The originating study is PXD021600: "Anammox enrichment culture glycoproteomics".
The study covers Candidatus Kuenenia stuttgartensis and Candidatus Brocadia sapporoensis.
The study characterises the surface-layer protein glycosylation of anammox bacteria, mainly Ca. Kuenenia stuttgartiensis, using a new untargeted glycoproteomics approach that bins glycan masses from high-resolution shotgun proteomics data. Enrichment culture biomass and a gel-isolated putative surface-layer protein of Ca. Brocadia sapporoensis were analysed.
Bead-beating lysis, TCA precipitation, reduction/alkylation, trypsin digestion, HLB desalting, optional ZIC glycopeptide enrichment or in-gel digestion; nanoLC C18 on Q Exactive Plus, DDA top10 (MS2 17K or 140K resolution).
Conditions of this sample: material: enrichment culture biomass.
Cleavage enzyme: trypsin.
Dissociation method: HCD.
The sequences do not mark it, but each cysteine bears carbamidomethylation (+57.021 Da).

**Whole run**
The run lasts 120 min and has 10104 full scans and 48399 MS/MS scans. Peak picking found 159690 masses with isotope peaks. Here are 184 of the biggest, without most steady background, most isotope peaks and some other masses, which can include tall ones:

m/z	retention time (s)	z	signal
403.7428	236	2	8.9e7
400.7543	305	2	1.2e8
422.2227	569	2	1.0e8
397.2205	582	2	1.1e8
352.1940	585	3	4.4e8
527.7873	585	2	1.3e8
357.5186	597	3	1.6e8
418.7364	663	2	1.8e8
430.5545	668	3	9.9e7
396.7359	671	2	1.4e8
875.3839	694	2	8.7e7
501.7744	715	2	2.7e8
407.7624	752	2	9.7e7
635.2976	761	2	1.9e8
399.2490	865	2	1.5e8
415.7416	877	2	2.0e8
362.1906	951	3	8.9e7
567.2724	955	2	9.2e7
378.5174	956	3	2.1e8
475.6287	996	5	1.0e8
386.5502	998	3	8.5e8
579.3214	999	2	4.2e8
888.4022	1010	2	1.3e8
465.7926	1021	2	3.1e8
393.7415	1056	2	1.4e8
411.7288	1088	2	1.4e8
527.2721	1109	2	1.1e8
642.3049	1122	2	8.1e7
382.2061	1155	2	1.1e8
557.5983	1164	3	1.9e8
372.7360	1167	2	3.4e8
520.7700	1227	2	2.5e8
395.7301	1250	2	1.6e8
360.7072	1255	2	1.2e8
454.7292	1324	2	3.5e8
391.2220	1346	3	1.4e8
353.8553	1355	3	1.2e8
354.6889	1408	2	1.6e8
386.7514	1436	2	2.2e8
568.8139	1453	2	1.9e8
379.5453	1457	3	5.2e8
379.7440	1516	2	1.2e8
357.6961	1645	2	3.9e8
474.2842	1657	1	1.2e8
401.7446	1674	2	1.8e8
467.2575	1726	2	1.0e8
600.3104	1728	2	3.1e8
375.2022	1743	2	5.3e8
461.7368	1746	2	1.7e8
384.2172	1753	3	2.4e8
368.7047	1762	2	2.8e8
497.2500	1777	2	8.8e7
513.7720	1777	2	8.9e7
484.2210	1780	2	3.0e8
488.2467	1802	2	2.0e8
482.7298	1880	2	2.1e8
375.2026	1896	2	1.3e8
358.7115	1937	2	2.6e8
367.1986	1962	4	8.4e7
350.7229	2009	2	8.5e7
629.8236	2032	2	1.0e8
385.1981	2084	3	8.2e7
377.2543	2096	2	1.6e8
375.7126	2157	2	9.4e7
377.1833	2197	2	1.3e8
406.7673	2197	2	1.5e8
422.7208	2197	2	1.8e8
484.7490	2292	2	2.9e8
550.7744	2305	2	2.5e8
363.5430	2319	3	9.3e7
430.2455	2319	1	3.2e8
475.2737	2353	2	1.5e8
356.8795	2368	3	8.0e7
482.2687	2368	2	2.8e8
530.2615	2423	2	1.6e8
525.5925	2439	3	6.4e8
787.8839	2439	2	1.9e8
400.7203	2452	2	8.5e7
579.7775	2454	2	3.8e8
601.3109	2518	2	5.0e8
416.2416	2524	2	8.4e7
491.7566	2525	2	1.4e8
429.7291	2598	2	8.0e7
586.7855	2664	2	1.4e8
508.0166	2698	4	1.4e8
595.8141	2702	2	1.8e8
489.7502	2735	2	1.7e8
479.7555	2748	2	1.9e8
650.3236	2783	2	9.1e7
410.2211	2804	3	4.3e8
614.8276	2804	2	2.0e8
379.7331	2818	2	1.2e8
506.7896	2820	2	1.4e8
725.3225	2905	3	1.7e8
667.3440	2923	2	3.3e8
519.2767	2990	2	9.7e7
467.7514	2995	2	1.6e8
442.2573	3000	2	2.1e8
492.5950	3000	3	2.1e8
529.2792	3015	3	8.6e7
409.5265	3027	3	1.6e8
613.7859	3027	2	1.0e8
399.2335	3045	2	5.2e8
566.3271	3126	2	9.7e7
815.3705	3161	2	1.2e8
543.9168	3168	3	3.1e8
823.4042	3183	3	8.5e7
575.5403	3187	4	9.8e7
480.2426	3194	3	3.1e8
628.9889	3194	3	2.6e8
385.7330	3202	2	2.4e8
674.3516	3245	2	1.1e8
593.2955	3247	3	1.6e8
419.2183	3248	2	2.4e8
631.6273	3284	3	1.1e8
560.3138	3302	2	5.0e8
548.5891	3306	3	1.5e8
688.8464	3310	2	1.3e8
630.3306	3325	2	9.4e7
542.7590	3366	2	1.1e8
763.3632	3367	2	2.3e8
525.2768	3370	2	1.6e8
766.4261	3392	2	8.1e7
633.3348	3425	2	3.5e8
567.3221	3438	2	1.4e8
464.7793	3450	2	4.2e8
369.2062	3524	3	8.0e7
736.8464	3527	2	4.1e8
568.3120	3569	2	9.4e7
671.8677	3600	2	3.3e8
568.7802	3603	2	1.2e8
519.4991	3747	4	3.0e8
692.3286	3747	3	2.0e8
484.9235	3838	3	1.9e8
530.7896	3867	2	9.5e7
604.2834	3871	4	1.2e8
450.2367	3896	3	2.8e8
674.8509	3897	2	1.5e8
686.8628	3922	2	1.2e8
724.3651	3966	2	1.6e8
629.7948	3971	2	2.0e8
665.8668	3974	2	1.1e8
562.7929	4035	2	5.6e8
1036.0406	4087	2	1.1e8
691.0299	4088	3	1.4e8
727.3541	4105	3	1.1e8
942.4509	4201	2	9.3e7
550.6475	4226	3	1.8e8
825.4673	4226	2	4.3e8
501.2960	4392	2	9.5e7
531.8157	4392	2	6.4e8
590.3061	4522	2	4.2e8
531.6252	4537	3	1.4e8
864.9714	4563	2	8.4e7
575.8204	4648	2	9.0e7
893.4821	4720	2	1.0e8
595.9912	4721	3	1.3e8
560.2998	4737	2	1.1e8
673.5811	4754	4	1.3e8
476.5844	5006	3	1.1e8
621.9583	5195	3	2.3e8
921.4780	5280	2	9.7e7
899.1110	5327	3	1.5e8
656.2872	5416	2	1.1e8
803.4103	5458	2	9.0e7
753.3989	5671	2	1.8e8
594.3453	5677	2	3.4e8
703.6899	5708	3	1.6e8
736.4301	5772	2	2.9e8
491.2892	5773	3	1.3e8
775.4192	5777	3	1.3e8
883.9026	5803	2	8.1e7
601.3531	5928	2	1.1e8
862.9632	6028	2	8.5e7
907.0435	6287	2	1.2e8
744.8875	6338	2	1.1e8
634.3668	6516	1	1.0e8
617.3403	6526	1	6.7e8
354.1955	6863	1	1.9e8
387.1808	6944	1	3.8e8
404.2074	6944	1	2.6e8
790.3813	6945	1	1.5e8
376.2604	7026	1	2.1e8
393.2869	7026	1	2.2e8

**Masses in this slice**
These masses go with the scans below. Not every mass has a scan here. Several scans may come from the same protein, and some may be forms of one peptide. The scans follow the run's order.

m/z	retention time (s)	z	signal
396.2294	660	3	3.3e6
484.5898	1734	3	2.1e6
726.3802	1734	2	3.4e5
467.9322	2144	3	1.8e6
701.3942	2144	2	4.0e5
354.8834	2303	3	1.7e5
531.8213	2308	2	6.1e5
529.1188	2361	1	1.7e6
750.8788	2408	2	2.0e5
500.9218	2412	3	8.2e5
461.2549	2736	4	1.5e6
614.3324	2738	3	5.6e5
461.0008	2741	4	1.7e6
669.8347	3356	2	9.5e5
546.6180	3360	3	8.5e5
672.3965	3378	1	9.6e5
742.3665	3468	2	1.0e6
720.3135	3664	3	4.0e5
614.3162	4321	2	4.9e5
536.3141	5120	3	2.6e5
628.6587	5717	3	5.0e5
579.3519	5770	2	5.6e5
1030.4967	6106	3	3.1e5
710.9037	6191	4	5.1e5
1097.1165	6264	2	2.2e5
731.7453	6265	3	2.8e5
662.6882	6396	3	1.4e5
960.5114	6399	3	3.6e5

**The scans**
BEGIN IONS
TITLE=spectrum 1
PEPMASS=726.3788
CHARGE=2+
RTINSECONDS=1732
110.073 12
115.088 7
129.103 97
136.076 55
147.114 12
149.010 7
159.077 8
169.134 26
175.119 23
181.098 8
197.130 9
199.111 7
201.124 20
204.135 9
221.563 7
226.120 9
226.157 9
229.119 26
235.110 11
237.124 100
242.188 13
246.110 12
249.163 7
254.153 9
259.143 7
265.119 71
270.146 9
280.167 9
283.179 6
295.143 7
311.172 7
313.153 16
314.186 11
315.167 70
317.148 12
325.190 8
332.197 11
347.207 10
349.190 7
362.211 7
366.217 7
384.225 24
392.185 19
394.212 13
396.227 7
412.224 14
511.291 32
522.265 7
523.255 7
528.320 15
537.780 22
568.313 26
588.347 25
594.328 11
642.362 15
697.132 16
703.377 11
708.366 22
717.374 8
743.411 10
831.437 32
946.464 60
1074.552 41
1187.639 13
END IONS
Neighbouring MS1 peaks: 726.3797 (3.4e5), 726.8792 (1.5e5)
Matched peaks: y1 at 175.12, y3 at 347.21, y5 at 588.35, y6 at 703.38, y7 at 831.44, y8 at 946.46, y9 at 1074.55, y9++ at 537.78, y10 at 1187.64, y10++ at 594.33, b2 at 265.12, y2-NH3 at 259.14, a2 at 237.12, p-H2O++ at 717.37, imm. Y at 136.08
Top hit: TYIKDQDQIATR, 99%

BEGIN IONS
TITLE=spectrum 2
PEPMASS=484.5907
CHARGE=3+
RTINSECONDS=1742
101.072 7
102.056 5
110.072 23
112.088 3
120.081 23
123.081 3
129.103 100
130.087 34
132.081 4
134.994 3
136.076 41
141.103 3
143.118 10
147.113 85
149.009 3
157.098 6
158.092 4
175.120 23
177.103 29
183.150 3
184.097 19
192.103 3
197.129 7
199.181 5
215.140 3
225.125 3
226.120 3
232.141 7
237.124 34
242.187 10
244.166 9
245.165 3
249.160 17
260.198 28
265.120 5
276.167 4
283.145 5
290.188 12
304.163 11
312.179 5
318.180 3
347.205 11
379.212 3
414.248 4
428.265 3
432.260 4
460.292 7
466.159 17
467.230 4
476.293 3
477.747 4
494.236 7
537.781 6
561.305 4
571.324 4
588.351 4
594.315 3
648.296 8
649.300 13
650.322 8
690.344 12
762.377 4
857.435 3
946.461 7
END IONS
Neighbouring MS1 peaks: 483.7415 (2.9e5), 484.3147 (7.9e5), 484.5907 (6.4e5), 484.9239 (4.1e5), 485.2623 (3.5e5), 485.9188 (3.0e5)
Same neutral mass as scan 1, in a different charge state and at about the same time. Shared peaks include scan 1's b2, y1, y3, y5, y8, y9++ and y10++.
Matched peaks: y1 at 175.12, y2 at 276.17, y3 at 347.21, y4 at 460.29, y5 at 588.35, y8 at 946.46, y9++ at 537.78, y10++ at 594.32, b2 at 265.12, y1-NH3 at 158.09, y5-NH3 at 571.32, a2 at 237.12, imm. Q at 101.07, imm. R-NH3 at 112.09, imm. Y at 136.08
Top hit: TYIKDQDQIATR, 99%

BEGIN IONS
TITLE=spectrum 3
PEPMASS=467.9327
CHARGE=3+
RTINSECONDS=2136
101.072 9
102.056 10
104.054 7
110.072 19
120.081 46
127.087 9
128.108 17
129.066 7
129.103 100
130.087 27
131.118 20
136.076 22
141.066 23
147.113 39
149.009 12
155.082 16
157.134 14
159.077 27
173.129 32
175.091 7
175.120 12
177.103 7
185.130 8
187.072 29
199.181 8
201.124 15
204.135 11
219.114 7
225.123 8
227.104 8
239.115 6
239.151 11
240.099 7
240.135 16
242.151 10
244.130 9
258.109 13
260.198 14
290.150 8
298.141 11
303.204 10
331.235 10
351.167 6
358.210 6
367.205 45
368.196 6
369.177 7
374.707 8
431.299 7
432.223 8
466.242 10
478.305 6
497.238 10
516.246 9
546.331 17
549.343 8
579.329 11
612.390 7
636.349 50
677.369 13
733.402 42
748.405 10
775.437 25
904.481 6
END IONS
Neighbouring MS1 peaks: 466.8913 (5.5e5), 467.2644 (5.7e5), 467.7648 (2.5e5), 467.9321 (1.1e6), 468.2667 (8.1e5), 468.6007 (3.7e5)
Matched peaks: y1 at 147.11, y2 at 260.20, y3 at 331.24, y4 at 478.31, y5 at 549.34, y7 at 775.44, y8 at 904.48, b2 at 242.15, y1-H2O at 129.10, y1-NH3 at 130.09, b2-NH3 at 225.12, imm. Q at 101.07, imm. E at 102.06, imm. F at 120.08
Top hit: IQQKEPEAFAIK, 99%

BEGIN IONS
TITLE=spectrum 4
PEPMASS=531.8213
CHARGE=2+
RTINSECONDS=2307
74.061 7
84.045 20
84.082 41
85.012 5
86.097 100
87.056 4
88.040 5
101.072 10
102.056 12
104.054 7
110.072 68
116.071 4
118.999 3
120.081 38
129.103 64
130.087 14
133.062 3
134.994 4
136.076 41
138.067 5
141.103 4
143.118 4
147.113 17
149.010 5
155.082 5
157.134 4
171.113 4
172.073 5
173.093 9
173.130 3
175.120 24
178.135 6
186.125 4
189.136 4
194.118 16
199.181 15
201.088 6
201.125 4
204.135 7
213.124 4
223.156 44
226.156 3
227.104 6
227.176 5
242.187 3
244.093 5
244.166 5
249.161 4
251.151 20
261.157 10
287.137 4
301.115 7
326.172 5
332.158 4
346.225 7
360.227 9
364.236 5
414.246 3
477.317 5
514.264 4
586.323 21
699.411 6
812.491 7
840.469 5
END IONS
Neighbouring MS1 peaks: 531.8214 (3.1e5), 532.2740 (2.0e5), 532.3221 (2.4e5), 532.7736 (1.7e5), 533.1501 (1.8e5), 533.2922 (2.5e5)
Matched peaks: y1 at 147.11, y2 at 204.14, y3 at 261.16, y4 at 360.23, y6 at 586.32, y7 at 699.41, y8 at 812.49, b2 at 251.15, b3 at 364.24, b4 at 477.32, y1-H2O at 129.10, y1-NH3 at 130.09, y2-H2O at 186.13, b3-H2O at 346.23, a2 at 223.16, int(II-CO) at 199.18, int(PE) at 227.10, int(II) at 227.18, int(PEV) at 326.17, imm. E-H2O at 84.05, imm. K-NH3 at 84.08, imm. L/I at 86.10, imm. E at 102.06, imm. H at 110.07
Top hit: HIILPEVGGK, 99%

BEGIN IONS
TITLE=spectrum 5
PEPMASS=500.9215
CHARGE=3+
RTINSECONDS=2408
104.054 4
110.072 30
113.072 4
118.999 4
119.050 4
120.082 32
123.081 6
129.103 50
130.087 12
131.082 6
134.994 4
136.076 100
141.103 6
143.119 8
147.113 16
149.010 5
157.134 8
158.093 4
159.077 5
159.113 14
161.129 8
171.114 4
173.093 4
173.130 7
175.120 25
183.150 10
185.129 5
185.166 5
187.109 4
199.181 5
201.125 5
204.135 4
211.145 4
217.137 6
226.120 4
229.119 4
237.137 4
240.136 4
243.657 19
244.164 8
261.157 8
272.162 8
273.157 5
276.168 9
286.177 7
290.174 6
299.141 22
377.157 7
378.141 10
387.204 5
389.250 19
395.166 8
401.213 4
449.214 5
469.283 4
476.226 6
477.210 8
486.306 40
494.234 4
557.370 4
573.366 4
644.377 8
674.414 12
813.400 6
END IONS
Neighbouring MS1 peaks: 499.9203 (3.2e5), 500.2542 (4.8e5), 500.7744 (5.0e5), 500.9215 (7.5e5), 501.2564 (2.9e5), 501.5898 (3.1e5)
Matched peaks: y1 at 175.12, y2 at 276.17, y3 at 389.25, y4 at 486.31, y4++ at 243.66, y6 at 644.38, b3 at 395.17, b4 at 494.23, y1-NH3 at 158.09, y4-NH3 at 469.28, b3-H2O at 377.16, b3-NH3 at 378.14, b4-H2O at 476.23, b4-NH3 at 477.21, imm. H at 110.07, imm. F at 120.08
Top hit: QEHVFSEGTPLTR, 99%

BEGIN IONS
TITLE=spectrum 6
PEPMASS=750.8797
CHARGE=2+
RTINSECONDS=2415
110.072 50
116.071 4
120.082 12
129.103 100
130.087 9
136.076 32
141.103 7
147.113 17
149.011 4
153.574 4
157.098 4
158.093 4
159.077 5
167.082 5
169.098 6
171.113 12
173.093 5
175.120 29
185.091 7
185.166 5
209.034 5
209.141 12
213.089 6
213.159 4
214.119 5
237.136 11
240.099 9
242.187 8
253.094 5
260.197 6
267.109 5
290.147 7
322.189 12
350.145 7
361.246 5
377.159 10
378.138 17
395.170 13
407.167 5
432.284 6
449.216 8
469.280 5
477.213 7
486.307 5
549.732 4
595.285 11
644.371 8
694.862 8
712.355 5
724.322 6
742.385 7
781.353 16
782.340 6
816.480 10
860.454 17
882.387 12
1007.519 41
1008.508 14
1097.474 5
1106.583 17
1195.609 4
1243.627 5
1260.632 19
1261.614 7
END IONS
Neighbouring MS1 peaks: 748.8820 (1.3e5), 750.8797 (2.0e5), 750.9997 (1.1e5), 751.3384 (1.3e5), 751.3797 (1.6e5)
Same neutral mass as scan 5, in a different charge state and at about the same time. Recurring here: scan 5's b3, y1, y4 and y6.
Matched peaks: y1 at 175.12, y4 at 486.31, y6 at 644.37, y8 at 860.45, y9 at 1007.52, y10 at 1106.58, y11 at 1243.63, b3 at 395.17, y1-NH3 at 158.09, y4-NH3 at 469.28, b2-H2O at 240.10, b3-H2O at 377.16, b3-NH3 at 378.14, b4-NH3 at 477.21, imm. H at 110.07, imm. F at 120.08
Top hit: QEHVFSEGTPLTR, 99%

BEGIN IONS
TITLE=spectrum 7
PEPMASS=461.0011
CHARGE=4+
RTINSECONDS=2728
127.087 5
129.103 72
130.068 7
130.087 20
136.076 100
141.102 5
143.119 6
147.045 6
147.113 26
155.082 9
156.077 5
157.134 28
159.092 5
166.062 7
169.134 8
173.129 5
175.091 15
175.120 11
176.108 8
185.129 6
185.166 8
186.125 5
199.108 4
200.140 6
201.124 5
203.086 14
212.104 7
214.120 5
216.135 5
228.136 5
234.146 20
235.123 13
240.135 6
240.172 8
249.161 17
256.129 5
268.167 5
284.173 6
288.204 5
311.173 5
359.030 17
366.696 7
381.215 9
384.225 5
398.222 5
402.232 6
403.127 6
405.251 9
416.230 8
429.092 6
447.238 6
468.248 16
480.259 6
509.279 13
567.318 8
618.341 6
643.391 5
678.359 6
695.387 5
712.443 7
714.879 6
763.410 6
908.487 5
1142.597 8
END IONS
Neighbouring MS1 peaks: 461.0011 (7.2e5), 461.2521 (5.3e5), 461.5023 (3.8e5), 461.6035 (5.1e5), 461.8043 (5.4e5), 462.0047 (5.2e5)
Matched peaks: y1 at 147.11, y2 at 234.15, y3 at 381.22, y4 at 468.25, y5 at 567.32, y8 at 908.49, y10 at 1142.60, y14++ at 763.41, y14+++ at 509.28, b2 at 203.09, y1-H2O at 129.10, y1-NH3 at 130.09, y2-H2O at 216.14, a2 at 175.09, int(PGT) at 256.13, int(IPG) at 268.17, int(PGTK) at 384.23, int(PGTKPH) at 618.34
Top hit: MAIPGTKPHNVQVSFSK, 99%

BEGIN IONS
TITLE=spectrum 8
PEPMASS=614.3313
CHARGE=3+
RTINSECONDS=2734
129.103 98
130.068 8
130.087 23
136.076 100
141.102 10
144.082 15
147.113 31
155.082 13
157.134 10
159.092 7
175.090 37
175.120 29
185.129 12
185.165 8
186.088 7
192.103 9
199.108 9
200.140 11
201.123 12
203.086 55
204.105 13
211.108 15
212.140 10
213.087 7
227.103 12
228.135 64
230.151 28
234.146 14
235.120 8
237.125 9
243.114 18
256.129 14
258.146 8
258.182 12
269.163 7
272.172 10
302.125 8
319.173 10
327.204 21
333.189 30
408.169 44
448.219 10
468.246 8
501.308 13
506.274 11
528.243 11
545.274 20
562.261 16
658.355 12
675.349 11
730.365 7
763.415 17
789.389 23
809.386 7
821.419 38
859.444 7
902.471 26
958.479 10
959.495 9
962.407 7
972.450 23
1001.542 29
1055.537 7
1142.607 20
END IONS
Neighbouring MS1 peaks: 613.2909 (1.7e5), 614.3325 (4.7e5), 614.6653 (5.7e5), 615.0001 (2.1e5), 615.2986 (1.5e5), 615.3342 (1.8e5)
Same neutral mass as scan 7, in a different charge state and at about the same time. The peaks in common include scan 7's b2, y1, y2, y4, y10 and y14++.
Matched peaks: y1 at 147.11, y2 at 234.15, y4 at 468.25, y10 at 1142.61, y14++ at 763.42, b2 at 203.09, y1-H2O at 129.10, y1-NH3 at 130.09, a2 at 175.09
Top hit: MAIPGTKPHNVQVSFSK, 90%

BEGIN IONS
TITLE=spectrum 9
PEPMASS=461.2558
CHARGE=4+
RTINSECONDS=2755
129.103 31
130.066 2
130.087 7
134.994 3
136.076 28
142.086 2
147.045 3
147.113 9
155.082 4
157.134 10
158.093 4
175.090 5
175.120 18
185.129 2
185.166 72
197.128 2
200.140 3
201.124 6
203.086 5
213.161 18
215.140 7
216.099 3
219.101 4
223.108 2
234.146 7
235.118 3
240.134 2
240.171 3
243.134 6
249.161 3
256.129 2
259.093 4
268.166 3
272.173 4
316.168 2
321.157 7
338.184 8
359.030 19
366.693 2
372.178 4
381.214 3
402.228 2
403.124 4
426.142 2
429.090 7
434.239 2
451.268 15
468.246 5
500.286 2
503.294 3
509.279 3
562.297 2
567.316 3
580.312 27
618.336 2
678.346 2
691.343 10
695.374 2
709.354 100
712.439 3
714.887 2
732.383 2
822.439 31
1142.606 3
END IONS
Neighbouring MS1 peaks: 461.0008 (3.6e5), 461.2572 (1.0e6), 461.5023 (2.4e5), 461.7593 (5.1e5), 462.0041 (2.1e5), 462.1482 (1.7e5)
Matched peaks: y1 at 147.11, y2 at 234.15, y3 at 381.21, y4 at 468.25, y5 at 567.32, y6 at 695.37, y10 at 1142.61, y13++ at 714.89, y14+++ at 509.28, b2 at 203.09, b3 at 316.17, y1-H2O at 129.10, y1-NH3 at 130.09, y6-NH3 at 678.35, a2 at 175.09
Top hit: MAIPGTKPHNVQVSFSK selected as M+1, 90%

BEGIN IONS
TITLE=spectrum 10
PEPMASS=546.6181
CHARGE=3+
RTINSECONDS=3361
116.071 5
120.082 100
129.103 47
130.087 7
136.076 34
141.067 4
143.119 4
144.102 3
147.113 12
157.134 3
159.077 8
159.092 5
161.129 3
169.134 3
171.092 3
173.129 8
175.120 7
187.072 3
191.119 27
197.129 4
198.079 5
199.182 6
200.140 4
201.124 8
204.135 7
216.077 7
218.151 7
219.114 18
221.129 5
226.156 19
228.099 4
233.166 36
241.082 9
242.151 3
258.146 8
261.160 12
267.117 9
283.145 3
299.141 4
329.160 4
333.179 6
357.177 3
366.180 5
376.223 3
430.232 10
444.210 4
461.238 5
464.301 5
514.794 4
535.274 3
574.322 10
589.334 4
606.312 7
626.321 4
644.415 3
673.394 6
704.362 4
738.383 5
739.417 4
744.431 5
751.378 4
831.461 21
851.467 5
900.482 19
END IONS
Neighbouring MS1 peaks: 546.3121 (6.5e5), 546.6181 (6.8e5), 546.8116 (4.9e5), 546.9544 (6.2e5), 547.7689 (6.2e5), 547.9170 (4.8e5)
Matched peaks: y1 at 147.11, y5 at 589.33, y6 at 704.36, y8 at 900.48, y9++ at 514.79, b2 at 219.11, y1-H2O at 129.10, y1-NH3 at 130.09, a2 at 191.12, imm. F at 120.08, imm. Y at 136.08
Top hit: AFYMPKPVDTNNIK, 90%

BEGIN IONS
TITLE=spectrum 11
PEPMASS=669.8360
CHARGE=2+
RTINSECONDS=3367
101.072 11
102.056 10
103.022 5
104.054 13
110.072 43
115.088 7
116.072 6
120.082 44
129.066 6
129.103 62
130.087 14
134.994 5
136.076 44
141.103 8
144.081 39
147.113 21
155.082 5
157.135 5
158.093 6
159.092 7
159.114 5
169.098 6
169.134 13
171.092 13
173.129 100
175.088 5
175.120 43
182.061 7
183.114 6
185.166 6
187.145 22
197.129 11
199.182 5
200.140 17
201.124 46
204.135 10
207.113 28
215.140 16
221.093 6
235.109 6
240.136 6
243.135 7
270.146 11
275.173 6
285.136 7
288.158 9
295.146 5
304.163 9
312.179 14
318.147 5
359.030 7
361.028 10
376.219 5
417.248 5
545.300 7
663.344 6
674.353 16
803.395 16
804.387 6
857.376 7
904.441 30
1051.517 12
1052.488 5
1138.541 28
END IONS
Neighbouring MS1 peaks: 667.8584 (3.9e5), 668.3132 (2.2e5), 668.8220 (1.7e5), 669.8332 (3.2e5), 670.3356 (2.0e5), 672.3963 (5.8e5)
Matched peaks: y1 at 175.12, y2 at 304.16, y3 at 417.25, y5 at 674.35, y6 at 803.40, y7 at 904.44, y8 at 1051.52, y9 at 1138.54, b2 at 201.12, b3 at 288.16, y1-NH3 at 158.09, b2-H2O at 183.11, b3-H2O at 270.15, a2 at 173.13, imm. Q at 101.07, imm. E at 102.06, imm. F at 120.08
Top hit: SLSFTEEQIER, 99%

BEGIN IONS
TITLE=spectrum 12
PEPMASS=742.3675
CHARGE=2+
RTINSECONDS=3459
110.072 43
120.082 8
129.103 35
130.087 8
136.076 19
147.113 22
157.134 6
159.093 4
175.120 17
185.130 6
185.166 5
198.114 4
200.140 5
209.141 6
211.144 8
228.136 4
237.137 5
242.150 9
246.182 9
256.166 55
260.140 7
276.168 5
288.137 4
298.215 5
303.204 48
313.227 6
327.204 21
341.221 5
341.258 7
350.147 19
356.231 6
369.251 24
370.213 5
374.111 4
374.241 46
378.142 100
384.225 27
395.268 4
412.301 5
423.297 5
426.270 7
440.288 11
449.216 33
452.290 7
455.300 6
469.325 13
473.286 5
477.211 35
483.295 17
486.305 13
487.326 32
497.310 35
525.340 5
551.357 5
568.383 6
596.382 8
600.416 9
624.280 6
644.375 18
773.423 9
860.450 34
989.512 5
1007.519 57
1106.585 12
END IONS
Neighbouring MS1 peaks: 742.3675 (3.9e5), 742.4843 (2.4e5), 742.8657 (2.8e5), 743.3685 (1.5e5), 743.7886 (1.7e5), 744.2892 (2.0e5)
Relative to scan 5, the neutral mass is about 17.02 Da lighter. Recurring here: scan 5's y1, y2, y4 and y6. Shifted by that mass: scan 5's b3 to 378.14, b4 to 477.21.
Matched peaks: y1 at 175.12, y2 at 276.17, y4 at 486.31, y6 at 644.38, y7 at 773.42, y8 at 860.45, y9 at 1007.52, y10 at 1106.59, b3 at 378.14, b4 at 477.21, b5 at 624.28, y9-H2O at 989.51, a3 at 350.15, a4 at 449.22, imm. H at 110.07, imm. F at 120.08
Top hit: [Gln->pyro-Glu]-QEHVFSEGTPLTR, 99%

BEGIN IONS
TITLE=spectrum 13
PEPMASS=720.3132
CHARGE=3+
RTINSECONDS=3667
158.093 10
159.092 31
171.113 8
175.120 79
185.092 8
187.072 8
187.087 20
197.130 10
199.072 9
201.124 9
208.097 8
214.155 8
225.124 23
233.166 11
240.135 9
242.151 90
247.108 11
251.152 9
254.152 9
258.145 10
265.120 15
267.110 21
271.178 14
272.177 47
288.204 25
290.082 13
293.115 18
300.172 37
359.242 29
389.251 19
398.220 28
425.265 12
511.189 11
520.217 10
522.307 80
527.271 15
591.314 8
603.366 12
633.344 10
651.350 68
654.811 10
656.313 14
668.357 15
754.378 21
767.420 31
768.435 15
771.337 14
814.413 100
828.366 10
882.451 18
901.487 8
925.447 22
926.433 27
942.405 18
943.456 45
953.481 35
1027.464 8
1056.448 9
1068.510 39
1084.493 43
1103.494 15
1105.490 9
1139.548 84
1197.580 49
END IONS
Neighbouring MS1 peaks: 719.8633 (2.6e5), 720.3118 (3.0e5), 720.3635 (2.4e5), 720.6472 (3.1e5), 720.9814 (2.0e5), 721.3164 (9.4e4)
Matched peaks: y1 at 175.12, y2 at 288.20, y3 at 359.24, y4 at 522.31, y5 at 651.35, y6 at 814.41, y7 at 943.46, y8 at 1103.49, b3 at 398.22, b4 at 527.27, b5 at 656.31, b6 at 771.34, b7 at 828.37, b8 at 942.41, b9 at 1056.45, y1-NH3 at 158.09, y2-NH3 at 271.18, y5-H2O at 633.34, y7-H2O at 925.45, y7-NH3 at 926.43, b9-NH3++ at 520.22, a2 at 233.17, int(LH) at 251.15, int(EY-CO) at 265.12, int(HE) at 267.11, int(CE) at 290.08, int(EY) at 293.12
Top hit: FLHEEDGNNCEYEYALR, 99%
Probable co-eluting peptide: LWADADVNEHLR (2+), giving b2 at 300.17, y3 at 425.27, y6 at 767.42, y7 at 882.45, y8 at 953.48, y9 at 1068.51, y10 at 1139.55

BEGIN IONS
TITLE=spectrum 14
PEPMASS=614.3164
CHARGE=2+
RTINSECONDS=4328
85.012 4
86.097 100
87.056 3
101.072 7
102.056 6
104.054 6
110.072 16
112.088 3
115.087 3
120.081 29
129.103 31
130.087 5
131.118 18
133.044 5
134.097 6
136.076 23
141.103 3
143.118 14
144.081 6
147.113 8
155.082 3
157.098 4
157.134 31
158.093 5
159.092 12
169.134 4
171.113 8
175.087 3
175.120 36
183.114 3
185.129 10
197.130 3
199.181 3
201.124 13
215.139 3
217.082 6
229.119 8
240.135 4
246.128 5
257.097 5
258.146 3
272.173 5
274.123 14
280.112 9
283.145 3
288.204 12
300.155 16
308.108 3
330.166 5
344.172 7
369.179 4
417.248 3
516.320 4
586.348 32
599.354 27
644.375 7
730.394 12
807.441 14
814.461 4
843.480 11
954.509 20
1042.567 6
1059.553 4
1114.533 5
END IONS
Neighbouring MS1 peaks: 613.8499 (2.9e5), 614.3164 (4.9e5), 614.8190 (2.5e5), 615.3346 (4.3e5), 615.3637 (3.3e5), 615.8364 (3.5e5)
Matched peaks: y1 at 175.12, y2 at 288.20, y3 at 417.25, y4 at 516.32, y5 at 644.38, y6 at 807.44, y7 at 954.51, y8 at 1114.53, b2 at 274.12, y1-NH3 at 158.09, a2 at 246.13, imm. L/I at 86.10, imm. Q at 101.07, imm. E at 102.06, imm. R-NH3 at 112.09, imm. F at 120.08, imm. C(cam) at 133.04, imm. Y at 136.08
Top hit: ICFYQVEIR, 99%

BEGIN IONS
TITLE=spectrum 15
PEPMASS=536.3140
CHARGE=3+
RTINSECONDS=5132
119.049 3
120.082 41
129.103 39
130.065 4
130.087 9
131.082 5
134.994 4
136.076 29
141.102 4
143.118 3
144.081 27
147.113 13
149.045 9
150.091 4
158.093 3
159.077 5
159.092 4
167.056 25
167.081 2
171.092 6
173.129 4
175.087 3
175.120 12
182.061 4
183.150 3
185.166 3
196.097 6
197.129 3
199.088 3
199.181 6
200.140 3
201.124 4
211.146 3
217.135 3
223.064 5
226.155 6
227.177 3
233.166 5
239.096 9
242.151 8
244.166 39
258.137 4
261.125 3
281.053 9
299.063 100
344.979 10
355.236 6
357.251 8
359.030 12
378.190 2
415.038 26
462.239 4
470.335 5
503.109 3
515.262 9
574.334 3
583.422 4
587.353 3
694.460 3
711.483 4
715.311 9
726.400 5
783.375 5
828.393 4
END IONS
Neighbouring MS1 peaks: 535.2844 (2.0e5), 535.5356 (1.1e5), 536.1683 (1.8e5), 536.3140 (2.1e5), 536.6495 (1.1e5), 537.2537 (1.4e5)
Matched peaks: y1 at 147.11, y2 at 244.17, y3 at 357.25, y4 at 470.34, y5 at 583.42, y6 at 711.48, b2 at 159.08, b7 at 783.38, y1-H2O at 129.10, y1-NH3 at 130.09, y2-H2O at 226.16, y6-NH3 at 694.46, a2 at 131.08, int(LQI) at 355.24, int(KEGF) at 462.24, imm. F at 120.08, imm. Y at 136.08
Top hit: ASYKEGFLQIILPK, 99%

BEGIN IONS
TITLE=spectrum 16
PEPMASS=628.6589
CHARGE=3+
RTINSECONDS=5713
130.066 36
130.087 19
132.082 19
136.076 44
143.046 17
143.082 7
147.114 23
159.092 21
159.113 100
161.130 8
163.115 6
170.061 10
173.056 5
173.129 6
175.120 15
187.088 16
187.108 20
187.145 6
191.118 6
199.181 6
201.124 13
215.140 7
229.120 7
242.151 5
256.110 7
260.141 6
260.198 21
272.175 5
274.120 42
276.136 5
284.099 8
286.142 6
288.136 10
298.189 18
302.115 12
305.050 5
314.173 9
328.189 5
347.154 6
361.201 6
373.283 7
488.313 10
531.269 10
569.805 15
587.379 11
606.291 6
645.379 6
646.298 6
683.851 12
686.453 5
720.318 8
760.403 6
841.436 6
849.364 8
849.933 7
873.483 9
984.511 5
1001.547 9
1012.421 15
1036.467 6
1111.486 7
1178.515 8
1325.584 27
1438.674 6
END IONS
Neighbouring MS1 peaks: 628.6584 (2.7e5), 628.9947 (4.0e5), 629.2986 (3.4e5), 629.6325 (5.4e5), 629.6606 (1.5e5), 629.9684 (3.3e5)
Matched peaks: y1 at 147.11, y2 at 260.20, y3 at 373.28, y3++ at 187.15, y4 at 488.31, y5 at 587.38, y6 at 686.45, b2 at 187.11, y1-NH3 at 130.09, a2 at 159.11, int(VVD) at 314.17, int(VDI) at 328.19, imm. Y at 136.08, imm. W at 159.09
Top hit: SVFWRDDEYVVDIIK, 99%

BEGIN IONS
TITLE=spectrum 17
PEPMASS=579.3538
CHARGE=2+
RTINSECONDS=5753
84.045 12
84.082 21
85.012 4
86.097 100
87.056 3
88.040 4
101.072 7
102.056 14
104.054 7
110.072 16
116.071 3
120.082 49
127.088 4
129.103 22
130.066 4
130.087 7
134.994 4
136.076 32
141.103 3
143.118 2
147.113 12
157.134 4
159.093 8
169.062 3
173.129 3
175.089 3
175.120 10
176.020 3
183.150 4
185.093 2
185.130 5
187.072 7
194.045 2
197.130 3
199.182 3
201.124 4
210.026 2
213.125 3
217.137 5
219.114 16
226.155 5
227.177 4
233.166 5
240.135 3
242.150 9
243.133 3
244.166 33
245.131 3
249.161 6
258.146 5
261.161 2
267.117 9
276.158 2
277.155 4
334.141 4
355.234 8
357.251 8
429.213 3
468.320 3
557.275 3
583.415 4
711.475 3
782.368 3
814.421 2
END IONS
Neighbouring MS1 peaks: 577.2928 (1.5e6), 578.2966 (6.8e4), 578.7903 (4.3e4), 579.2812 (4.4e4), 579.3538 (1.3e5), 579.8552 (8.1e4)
Relative to scan 15, the neutral mass is about 449.23 Da lighter. Recurring here: that scan's y1, y2, y3, y5 and y6. Shifted by that mass: scan 15's b7 to 334.14 (b3 here).
Matched peaks: y1 at 147.11, y2 at 244.17, y3 at 357.25, y5 at 583.42, y6 at 711.48, b2 at 187.07, b3 at 334.14, y1-H2O at 129.10, y1-NH3 at 130.09, y2-H2O at 226.16, b2-H2O at 169.06, b4-H2O at 429.21, b5-H2O at 557.28, a1 at 102.06, int(II-CO) at 199.18, int(II) at 227.18, int(FL-CO) at 233.17, int(LQ) at 242.15, int(FL) at 261.16, int(LQI) at 355.23, int(LQII) at 468.32, imm. E-H2O at 84.05, imm. K-NH3 at 84.08, imm. L/I at 86.10, imm. Q at 101.07, imm. F at 120.08
Top hit: EGFLQIILPK, 99%

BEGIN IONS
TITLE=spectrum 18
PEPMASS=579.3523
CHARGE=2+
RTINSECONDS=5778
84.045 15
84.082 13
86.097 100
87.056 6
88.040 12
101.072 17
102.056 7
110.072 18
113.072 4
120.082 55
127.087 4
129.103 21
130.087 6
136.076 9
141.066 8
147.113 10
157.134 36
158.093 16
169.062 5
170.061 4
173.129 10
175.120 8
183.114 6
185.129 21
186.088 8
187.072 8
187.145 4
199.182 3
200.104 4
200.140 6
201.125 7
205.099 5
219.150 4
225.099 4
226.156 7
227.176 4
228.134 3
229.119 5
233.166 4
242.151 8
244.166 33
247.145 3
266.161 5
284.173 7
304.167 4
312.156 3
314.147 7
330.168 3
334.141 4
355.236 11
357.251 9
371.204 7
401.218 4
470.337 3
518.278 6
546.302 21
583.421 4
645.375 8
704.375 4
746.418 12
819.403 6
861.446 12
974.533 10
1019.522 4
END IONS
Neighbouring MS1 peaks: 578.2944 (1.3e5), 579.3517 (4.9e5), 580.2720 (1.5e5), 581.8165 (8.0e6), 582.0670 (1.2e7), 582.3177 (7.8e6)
Same precursor as scan 17 and at about the same time. Shared peaks include scan 17's b2, b3, y1, y2, y3 and y5.
Matched peaks: y1 at 147.11, y2 at 244.17, y3 at 357.25, y4 at 470.34, y5 at 583.42, b2 at 187.07, b3 at 334.14, y1-H2O at 129.10, y1-NH3 at 130.09, y2-H2O at 226.16, b2-H2O at 169.06, a1 at 102.06, int(LQI) at 355.24, imm. E-H2O at 84.05, imm. K-NH3 at 84.08, imm. L/I at 86.10, imm. Q at 101.07, imm. F at 120.08
Top hit: EGFLQIILPK, 99%

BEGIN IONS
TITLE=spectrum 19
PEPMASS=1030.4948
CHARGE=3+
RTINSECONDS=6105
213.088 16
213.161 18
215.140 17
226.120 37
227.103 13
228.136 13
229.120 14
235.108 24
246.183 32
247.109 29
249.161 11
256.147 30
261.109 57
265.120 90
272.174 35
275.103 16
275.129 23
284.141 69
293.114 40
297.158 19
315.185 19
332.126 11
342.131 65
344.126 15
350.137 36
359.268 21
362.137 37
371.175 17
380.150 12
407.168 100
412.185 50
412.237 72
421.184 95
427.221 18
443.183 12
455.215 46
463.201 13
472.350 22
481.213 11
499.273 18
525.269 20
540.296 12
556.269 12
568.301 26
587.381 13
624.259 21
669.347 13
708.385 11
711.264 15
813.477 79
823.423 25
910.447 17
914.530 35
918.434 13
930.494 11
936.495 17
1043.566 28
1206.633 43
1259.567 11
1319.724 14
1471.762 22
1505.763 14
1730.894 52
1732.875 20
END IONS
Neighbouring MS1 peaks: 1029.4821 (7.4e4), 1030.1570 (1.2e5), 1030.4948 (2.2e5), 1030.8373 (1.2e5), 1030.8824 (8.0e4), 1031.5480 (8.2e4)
Matched peaks: y2 at 246.18, y3 at 359.27, y4 at 472.35, y5 at 587.38, y7 at 813.48, y8 at 914.53, y9 at 1043.57, y10 at 1206.63, y11 at 1319.72, y13 at 1505.76, y15 at 1730.89, b2 at 293.11, b3 at 380.15, b2-H2O at 275.10, b3-H2O at 362.14, b6-H2O at 711.26, a2 at 265.12, int(PQA) at 297.16, int(SFD-H2O) at 332.13, int(PED) at 342.13, int(SFD) at 350.14, int(SPW) at 371.18, int(PQAD) at 412.19, int(PWK) at 412.24, int(TPED) at 443.18, int(PEDI) at 455.22, int(SPWK) at 499.27, int(PQADI) at 525.27, int(WKPQ) at 540.30, int(PEDII) at 568.30, int(PWKPQA) at 708.39
Top hit: EYSFDSMSPWKPQADIYETPEDIIVK selected as M+1, 99%

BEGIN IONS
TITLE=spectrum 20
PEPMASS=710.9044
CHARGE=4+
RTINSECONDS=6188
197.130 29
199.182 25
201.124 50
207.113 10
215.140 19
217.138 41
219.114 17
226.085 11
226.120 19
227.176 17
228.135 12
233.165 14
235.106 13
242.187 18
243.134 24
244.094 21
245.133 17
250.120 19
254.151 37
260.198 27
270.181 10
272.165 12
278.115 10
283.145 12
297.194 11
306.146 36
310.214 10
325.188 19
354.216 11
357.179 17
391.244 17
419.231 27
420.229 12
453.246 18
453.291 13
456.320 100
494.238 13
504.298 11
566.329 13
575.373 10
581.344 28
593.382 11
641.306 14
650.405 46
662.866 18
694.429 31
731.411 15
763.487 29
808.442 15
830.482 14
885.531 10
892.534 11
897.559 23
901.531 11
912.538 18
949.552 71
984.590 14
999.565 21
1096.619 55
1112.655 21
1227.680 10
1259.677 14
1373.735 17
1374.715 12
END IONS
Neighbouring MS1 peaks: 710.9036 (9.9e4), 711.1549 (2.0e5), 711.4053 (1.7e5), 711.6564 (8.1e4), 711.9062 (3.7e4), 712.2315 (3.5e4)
Matched peaks: y2 at 260.20, y4 at 456.32, y5 at 593.38, y5++ at 297.19, y6 at 650.41, y7 at 763.49, y8 at 892.53, y9 at 949.55, y10 at 1096.62, y11 at 1259.68, y12 at 1373.74, y14++ at 808.44, b2 at 201.12, b3 at 272.17, b4 at 419.23, b9 at 885.53, b10 at 984.59, b11 at 1112.66, y2-H2O at 242.19, b3-H2O at 254.15, int(PV) at 197.13, int(IL-CO) at 199.18, int(LE-CO) at 215.14, int(AF) at 219.11, int(EN-H2O) at 226.09, int(PGA) at 226.12, int(IL) at 227.18, int(VQ) at 228.14, int(LE) at 243.13, int(EN) at 244.09, int(NY-CO) at 250.12, int(NY) at 278.12, int(SAF) at 306.15, int(PVI) at 310.21, int(PGAV) at 325.19, int(KPGA) at 354.22, int(LEN) at 357.18, int(PGAVQ) at 453.25, int(PGAVQI) at 566.33
Top hit: ISAFIKPGAVQILENYFGEIGHPVIK, 99%

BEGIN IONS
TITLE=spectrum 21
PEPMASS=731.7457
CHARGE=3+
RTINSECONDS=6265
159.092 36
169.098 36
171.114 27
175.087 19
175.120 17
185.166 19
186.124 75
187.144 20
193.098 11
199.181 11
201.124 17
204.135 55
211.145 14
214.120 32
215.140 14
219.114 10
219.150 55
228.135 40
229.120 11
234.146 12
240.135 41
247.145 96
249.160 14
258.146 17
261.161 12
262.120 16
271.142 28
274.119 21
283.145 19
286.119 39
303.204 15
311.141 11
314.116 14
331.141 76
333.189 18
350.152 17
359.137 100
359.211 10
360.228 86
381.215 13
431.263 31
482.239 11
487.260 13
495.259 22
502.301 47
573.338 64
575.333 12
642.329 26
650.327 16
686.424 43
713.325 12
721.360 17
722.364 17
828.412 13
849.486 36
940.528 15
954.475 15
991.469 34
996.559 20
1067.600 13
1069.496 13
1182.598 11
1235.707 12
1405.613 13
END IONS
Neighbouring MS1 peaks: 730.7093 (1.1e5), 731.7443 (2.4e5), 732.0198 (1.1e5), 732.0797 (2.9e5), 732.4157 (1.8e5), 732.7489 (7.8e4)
Matched peaks: y2 at 204.14, y3 at 303.20, y5 at 431.26, y6 at 502.30, y7 at 573.34, y8 at 686.42, y9 at 849.49, y10 at 996.56, y11 at 1067.60, b2 at 247.15, b3 at 360.23, y2-H2O at 186.12, b11-H2O at 940.53, a2 at 219.15, int(AAA) at 214.12, int(VGA) at 228.14, int(PAA) at 240.14, int(LGS) at 258.15, int(AAAG) at 271.14, int(AFYL) at 495.26
Top hit: VFLVGAGGLGSPAAFYLAAAGVGK, 90%

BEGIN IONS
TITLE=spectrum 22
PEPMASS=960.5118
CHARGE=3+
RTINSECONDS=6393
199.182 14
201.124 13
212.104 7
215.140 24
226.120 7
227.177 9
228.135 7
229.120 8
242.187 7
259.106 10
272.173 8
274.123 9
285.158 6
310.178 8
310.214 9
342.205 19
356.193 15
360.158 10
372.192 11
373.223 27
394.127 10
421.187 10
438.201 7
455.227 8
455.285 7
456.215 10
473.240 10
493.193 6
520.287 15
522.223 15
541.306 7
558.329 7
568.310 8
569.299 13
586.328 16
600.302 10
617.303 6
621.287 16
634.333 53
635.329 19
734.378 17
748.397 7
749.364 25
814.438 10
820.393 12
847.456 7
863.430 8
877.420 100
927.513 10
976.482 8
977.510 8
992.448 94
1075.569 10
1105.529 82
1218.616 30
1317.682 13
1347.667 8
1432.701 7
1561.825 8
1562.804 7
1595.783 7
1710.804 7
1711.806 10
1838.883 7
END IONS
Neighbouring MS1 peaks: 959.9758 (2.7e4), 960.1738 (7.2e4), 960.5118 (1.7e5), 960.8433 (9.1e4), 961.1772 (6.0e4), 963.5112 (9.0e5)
Matched peaks: y3 at 373.22, y4 at 520.29, y5 at 634.33, y6 at 749.36, y7 at 820.39, y8 at 877.42, y9 at 992.45, y10 at 1105.53, y11 at 1218.62, y12 at 1317.68, y13 at 1432.70, y14 at 1595.78, y15 at 1710.80, y16 at 1838.88, y17++ at 976.48, b2 at 215.14, b5 at 473.24, b6 at 586.33, b8 at 814.44, b9 at 927.51, b14 at 1561.83, y3-NH3 at 356.19, y5-NH3 at 617.30, b5-H2O at 455.23, b5-NH3 at 456.22, b6-H2O at 568.31, b6-NH3 at 569.30, a6 at 558.33, int(IL-CO) at 199.18, int(LD-CO) at 201.12, int(IL) at 227.18, int(NI) at 228.14, int(LD) at 229.12, int(IK) at 242.19, int(SGN) at 259.11, int(GNI) at 285.16, int(ILD) at 342.21, int(SGNI) at 372.19, int(DYD) at 394.13, int(ILDI) at 455.29, int(DYDV) at 493.19, int(KDYD) at 522.22, y15 M+1 at 1711.81
Top hit: LTSGNILDIIKDYDVILDGADNFPTR selected as M+1, 90%

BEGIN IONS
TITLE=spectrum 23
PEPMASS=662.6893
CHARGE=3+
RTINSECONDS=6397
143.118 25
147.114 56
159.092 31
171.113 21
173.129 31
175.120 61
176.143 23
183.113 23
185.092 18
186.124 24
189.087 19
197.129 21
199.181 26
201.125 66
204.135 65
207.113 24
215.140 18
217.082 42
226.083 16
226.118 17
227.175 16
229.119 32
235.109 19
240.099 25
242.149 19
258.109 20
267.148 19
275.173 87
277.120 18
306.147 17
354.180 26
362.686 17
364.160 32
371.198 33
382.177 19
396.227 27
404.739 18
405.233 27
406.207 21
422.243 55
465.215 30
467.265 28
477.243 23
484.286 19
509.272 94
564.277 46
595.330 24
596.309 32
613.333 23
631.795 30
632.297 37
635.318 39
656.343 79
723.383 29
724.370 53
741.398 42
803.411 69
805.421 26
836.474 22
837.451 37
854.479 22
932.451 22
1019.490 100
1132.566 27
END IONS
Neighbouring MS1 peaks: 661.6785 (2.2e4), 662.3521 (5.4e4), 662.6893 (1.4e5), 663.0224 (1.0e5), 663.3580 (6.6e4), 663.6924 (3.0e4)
Matched peaks: y1 at 147.11, y2 at 204.14, y3 at 275.17, y4 at 422.24, y5 at 509.27, y6 at 656.34, y7 at 803.41, y8 at 932.45, y9 at 1019.49, y10 at 1132.57, b4 at 484.29, b5 at 613.33, b6 at 741.40, b7 at 854.48, y2-H2O at 186.12, b2-NH3 at 226.08, b3-NH3 at 354.18, b4-NH3 at 467.27, b5-H2O at 595.33, b5-NH3 at 596.31, b6-H2O at 723.38, b6-NH3 at 724.37, b6-NH3++ at 362.69, b7-H2O at 836.47, b7-NH3 at 837.45, int(LS-CO) at 173.13, int(LS-H2O) at 183.11, int(SE-CO) at 189.09, int(IL-CO) at 199.18, int(LS) at 201.13, int(FS-CO) at 207.11, int(SE) at 217.08, int(IL) at 227.18, int(FS) at 235.11, int(EQ-H2O) at 240.10, int(QI) at 242.15, int(EQ) at 258.11, int(EF) at 277.12, int(SFA) at 306.15, int(FFS) at 382.18
Top hit: QNKIEQILSEFFSFAGK, 90%

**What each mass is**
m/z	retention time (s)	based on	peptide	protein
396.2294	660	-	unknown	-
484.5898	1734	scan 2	TYIKDQDQIATR	Nitrogen regulatory protein P-II-like protein (A0A2C9CKK6)
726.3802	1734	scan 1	TYIKDQDQIATR	Nitrogen regulatory protein P-II-like protein (A0A2C9CKK6)
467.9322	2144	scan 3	IQQKEPEAFAIK	hsp
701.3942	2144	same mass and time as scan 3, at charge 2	IQQKEPEAFAIK	hsp
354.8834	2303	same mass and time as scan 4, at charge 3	HIILPEVGGK	moeB
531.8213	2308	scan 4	HIILPEVGGK	moeB
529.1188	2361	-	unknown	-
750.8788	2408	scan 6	QEHVFSEGTPLTR	Nitrogen regulatory protein P-II-like protein (A0A2C9CKK6)
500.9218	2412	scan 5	QEHVFSEGTPLTR	Nitrogen regulatory protein P-II-like protein (A0A2C9CKK6)
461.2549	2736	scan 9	MAIPGTKPHNVQVSFSK selected as M+1	hsp
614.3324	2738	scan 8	MAIPGTKPHNVQVSFSK	hsp
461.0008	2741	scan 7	MAIPGTKPHNVQVSFSK	hsp
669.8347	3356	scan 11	SLSFTEEQIER	moeB
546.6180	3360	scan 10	AFYMPKPVDTNNIK	hsp
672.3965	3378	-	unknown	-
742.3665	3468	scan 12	[Gln->pyro-Glu]-QEHVFSEGTPLTR	Nitrogen regulatory protein P-II-like protein (A0A2C9CKK6)
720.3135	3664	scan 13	FLHEEDGNNCEYEYALR	Nitrogen regulatory protein P-II-like protein (A0A2C9CKK6)
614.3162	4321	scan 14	ICFYQVEIR	hsp
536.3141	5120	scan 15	ASYKEGFLQIILPK	hsp
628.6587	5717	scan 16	SVFWRDDEYVVDIIK	Nitrogen regulatory protein P-II-like protein (A0A2C9CKK6)
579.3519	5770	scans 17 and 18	EGFLQIILPK	hsp
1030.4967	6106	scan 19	EYSFDSMSPWKPQADIYETPEDIIVK selected as M+1	hsp
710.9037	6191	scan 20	ISAFIKPGAVQILENYFGEIGHPVIK	Nitrogen regulatory protein P-II-like protein (A0A2C9CKK6)
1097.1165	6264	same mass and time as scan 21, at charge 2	VFLVGAGGLGSPAAFYLAAAGVGK	moeB
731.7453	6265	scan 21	VFLVGAGGLGSPAAFYLAAAGVGK	moeB
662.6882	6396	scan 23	QNKIEQILSEFFSFAGK	hsp
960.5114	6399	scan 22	LTSGNILDIIKDYDVILDGADNFPTR selected as M+1	moeB

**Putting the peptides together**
- Scans 1, 2, 5, 6, 12, 13, 16 and 20: 5 peptides of Nitrogen regulatory protein P-II-like protein (nrp_4, A0A2C9CKK6, Kuenenia stuttgartiensis). These scans cover residues 4-56, 79-95 and 119-131 of its 143 residues.
- Scans 3, 7, 8, 9, 10, 14, 15, 17, 18, 19 and 23: 8 peptides of Putative small heat shock protein (hsp, Q1PXW2, Kuenenia stuttgartiensis). These scans cover residues 16-75, 93-101 and 108-147 of its 150 residues.
- Scans 4, 11, 21 and 22: 4 peptides of Molybdopterin-synthase adenylyltransferase (moeB, Q1PV71, Kuenenia stuttgartiensis). These scans cover residues 2-12, 16-25, 35-58 and 111-136 of its 269 residues.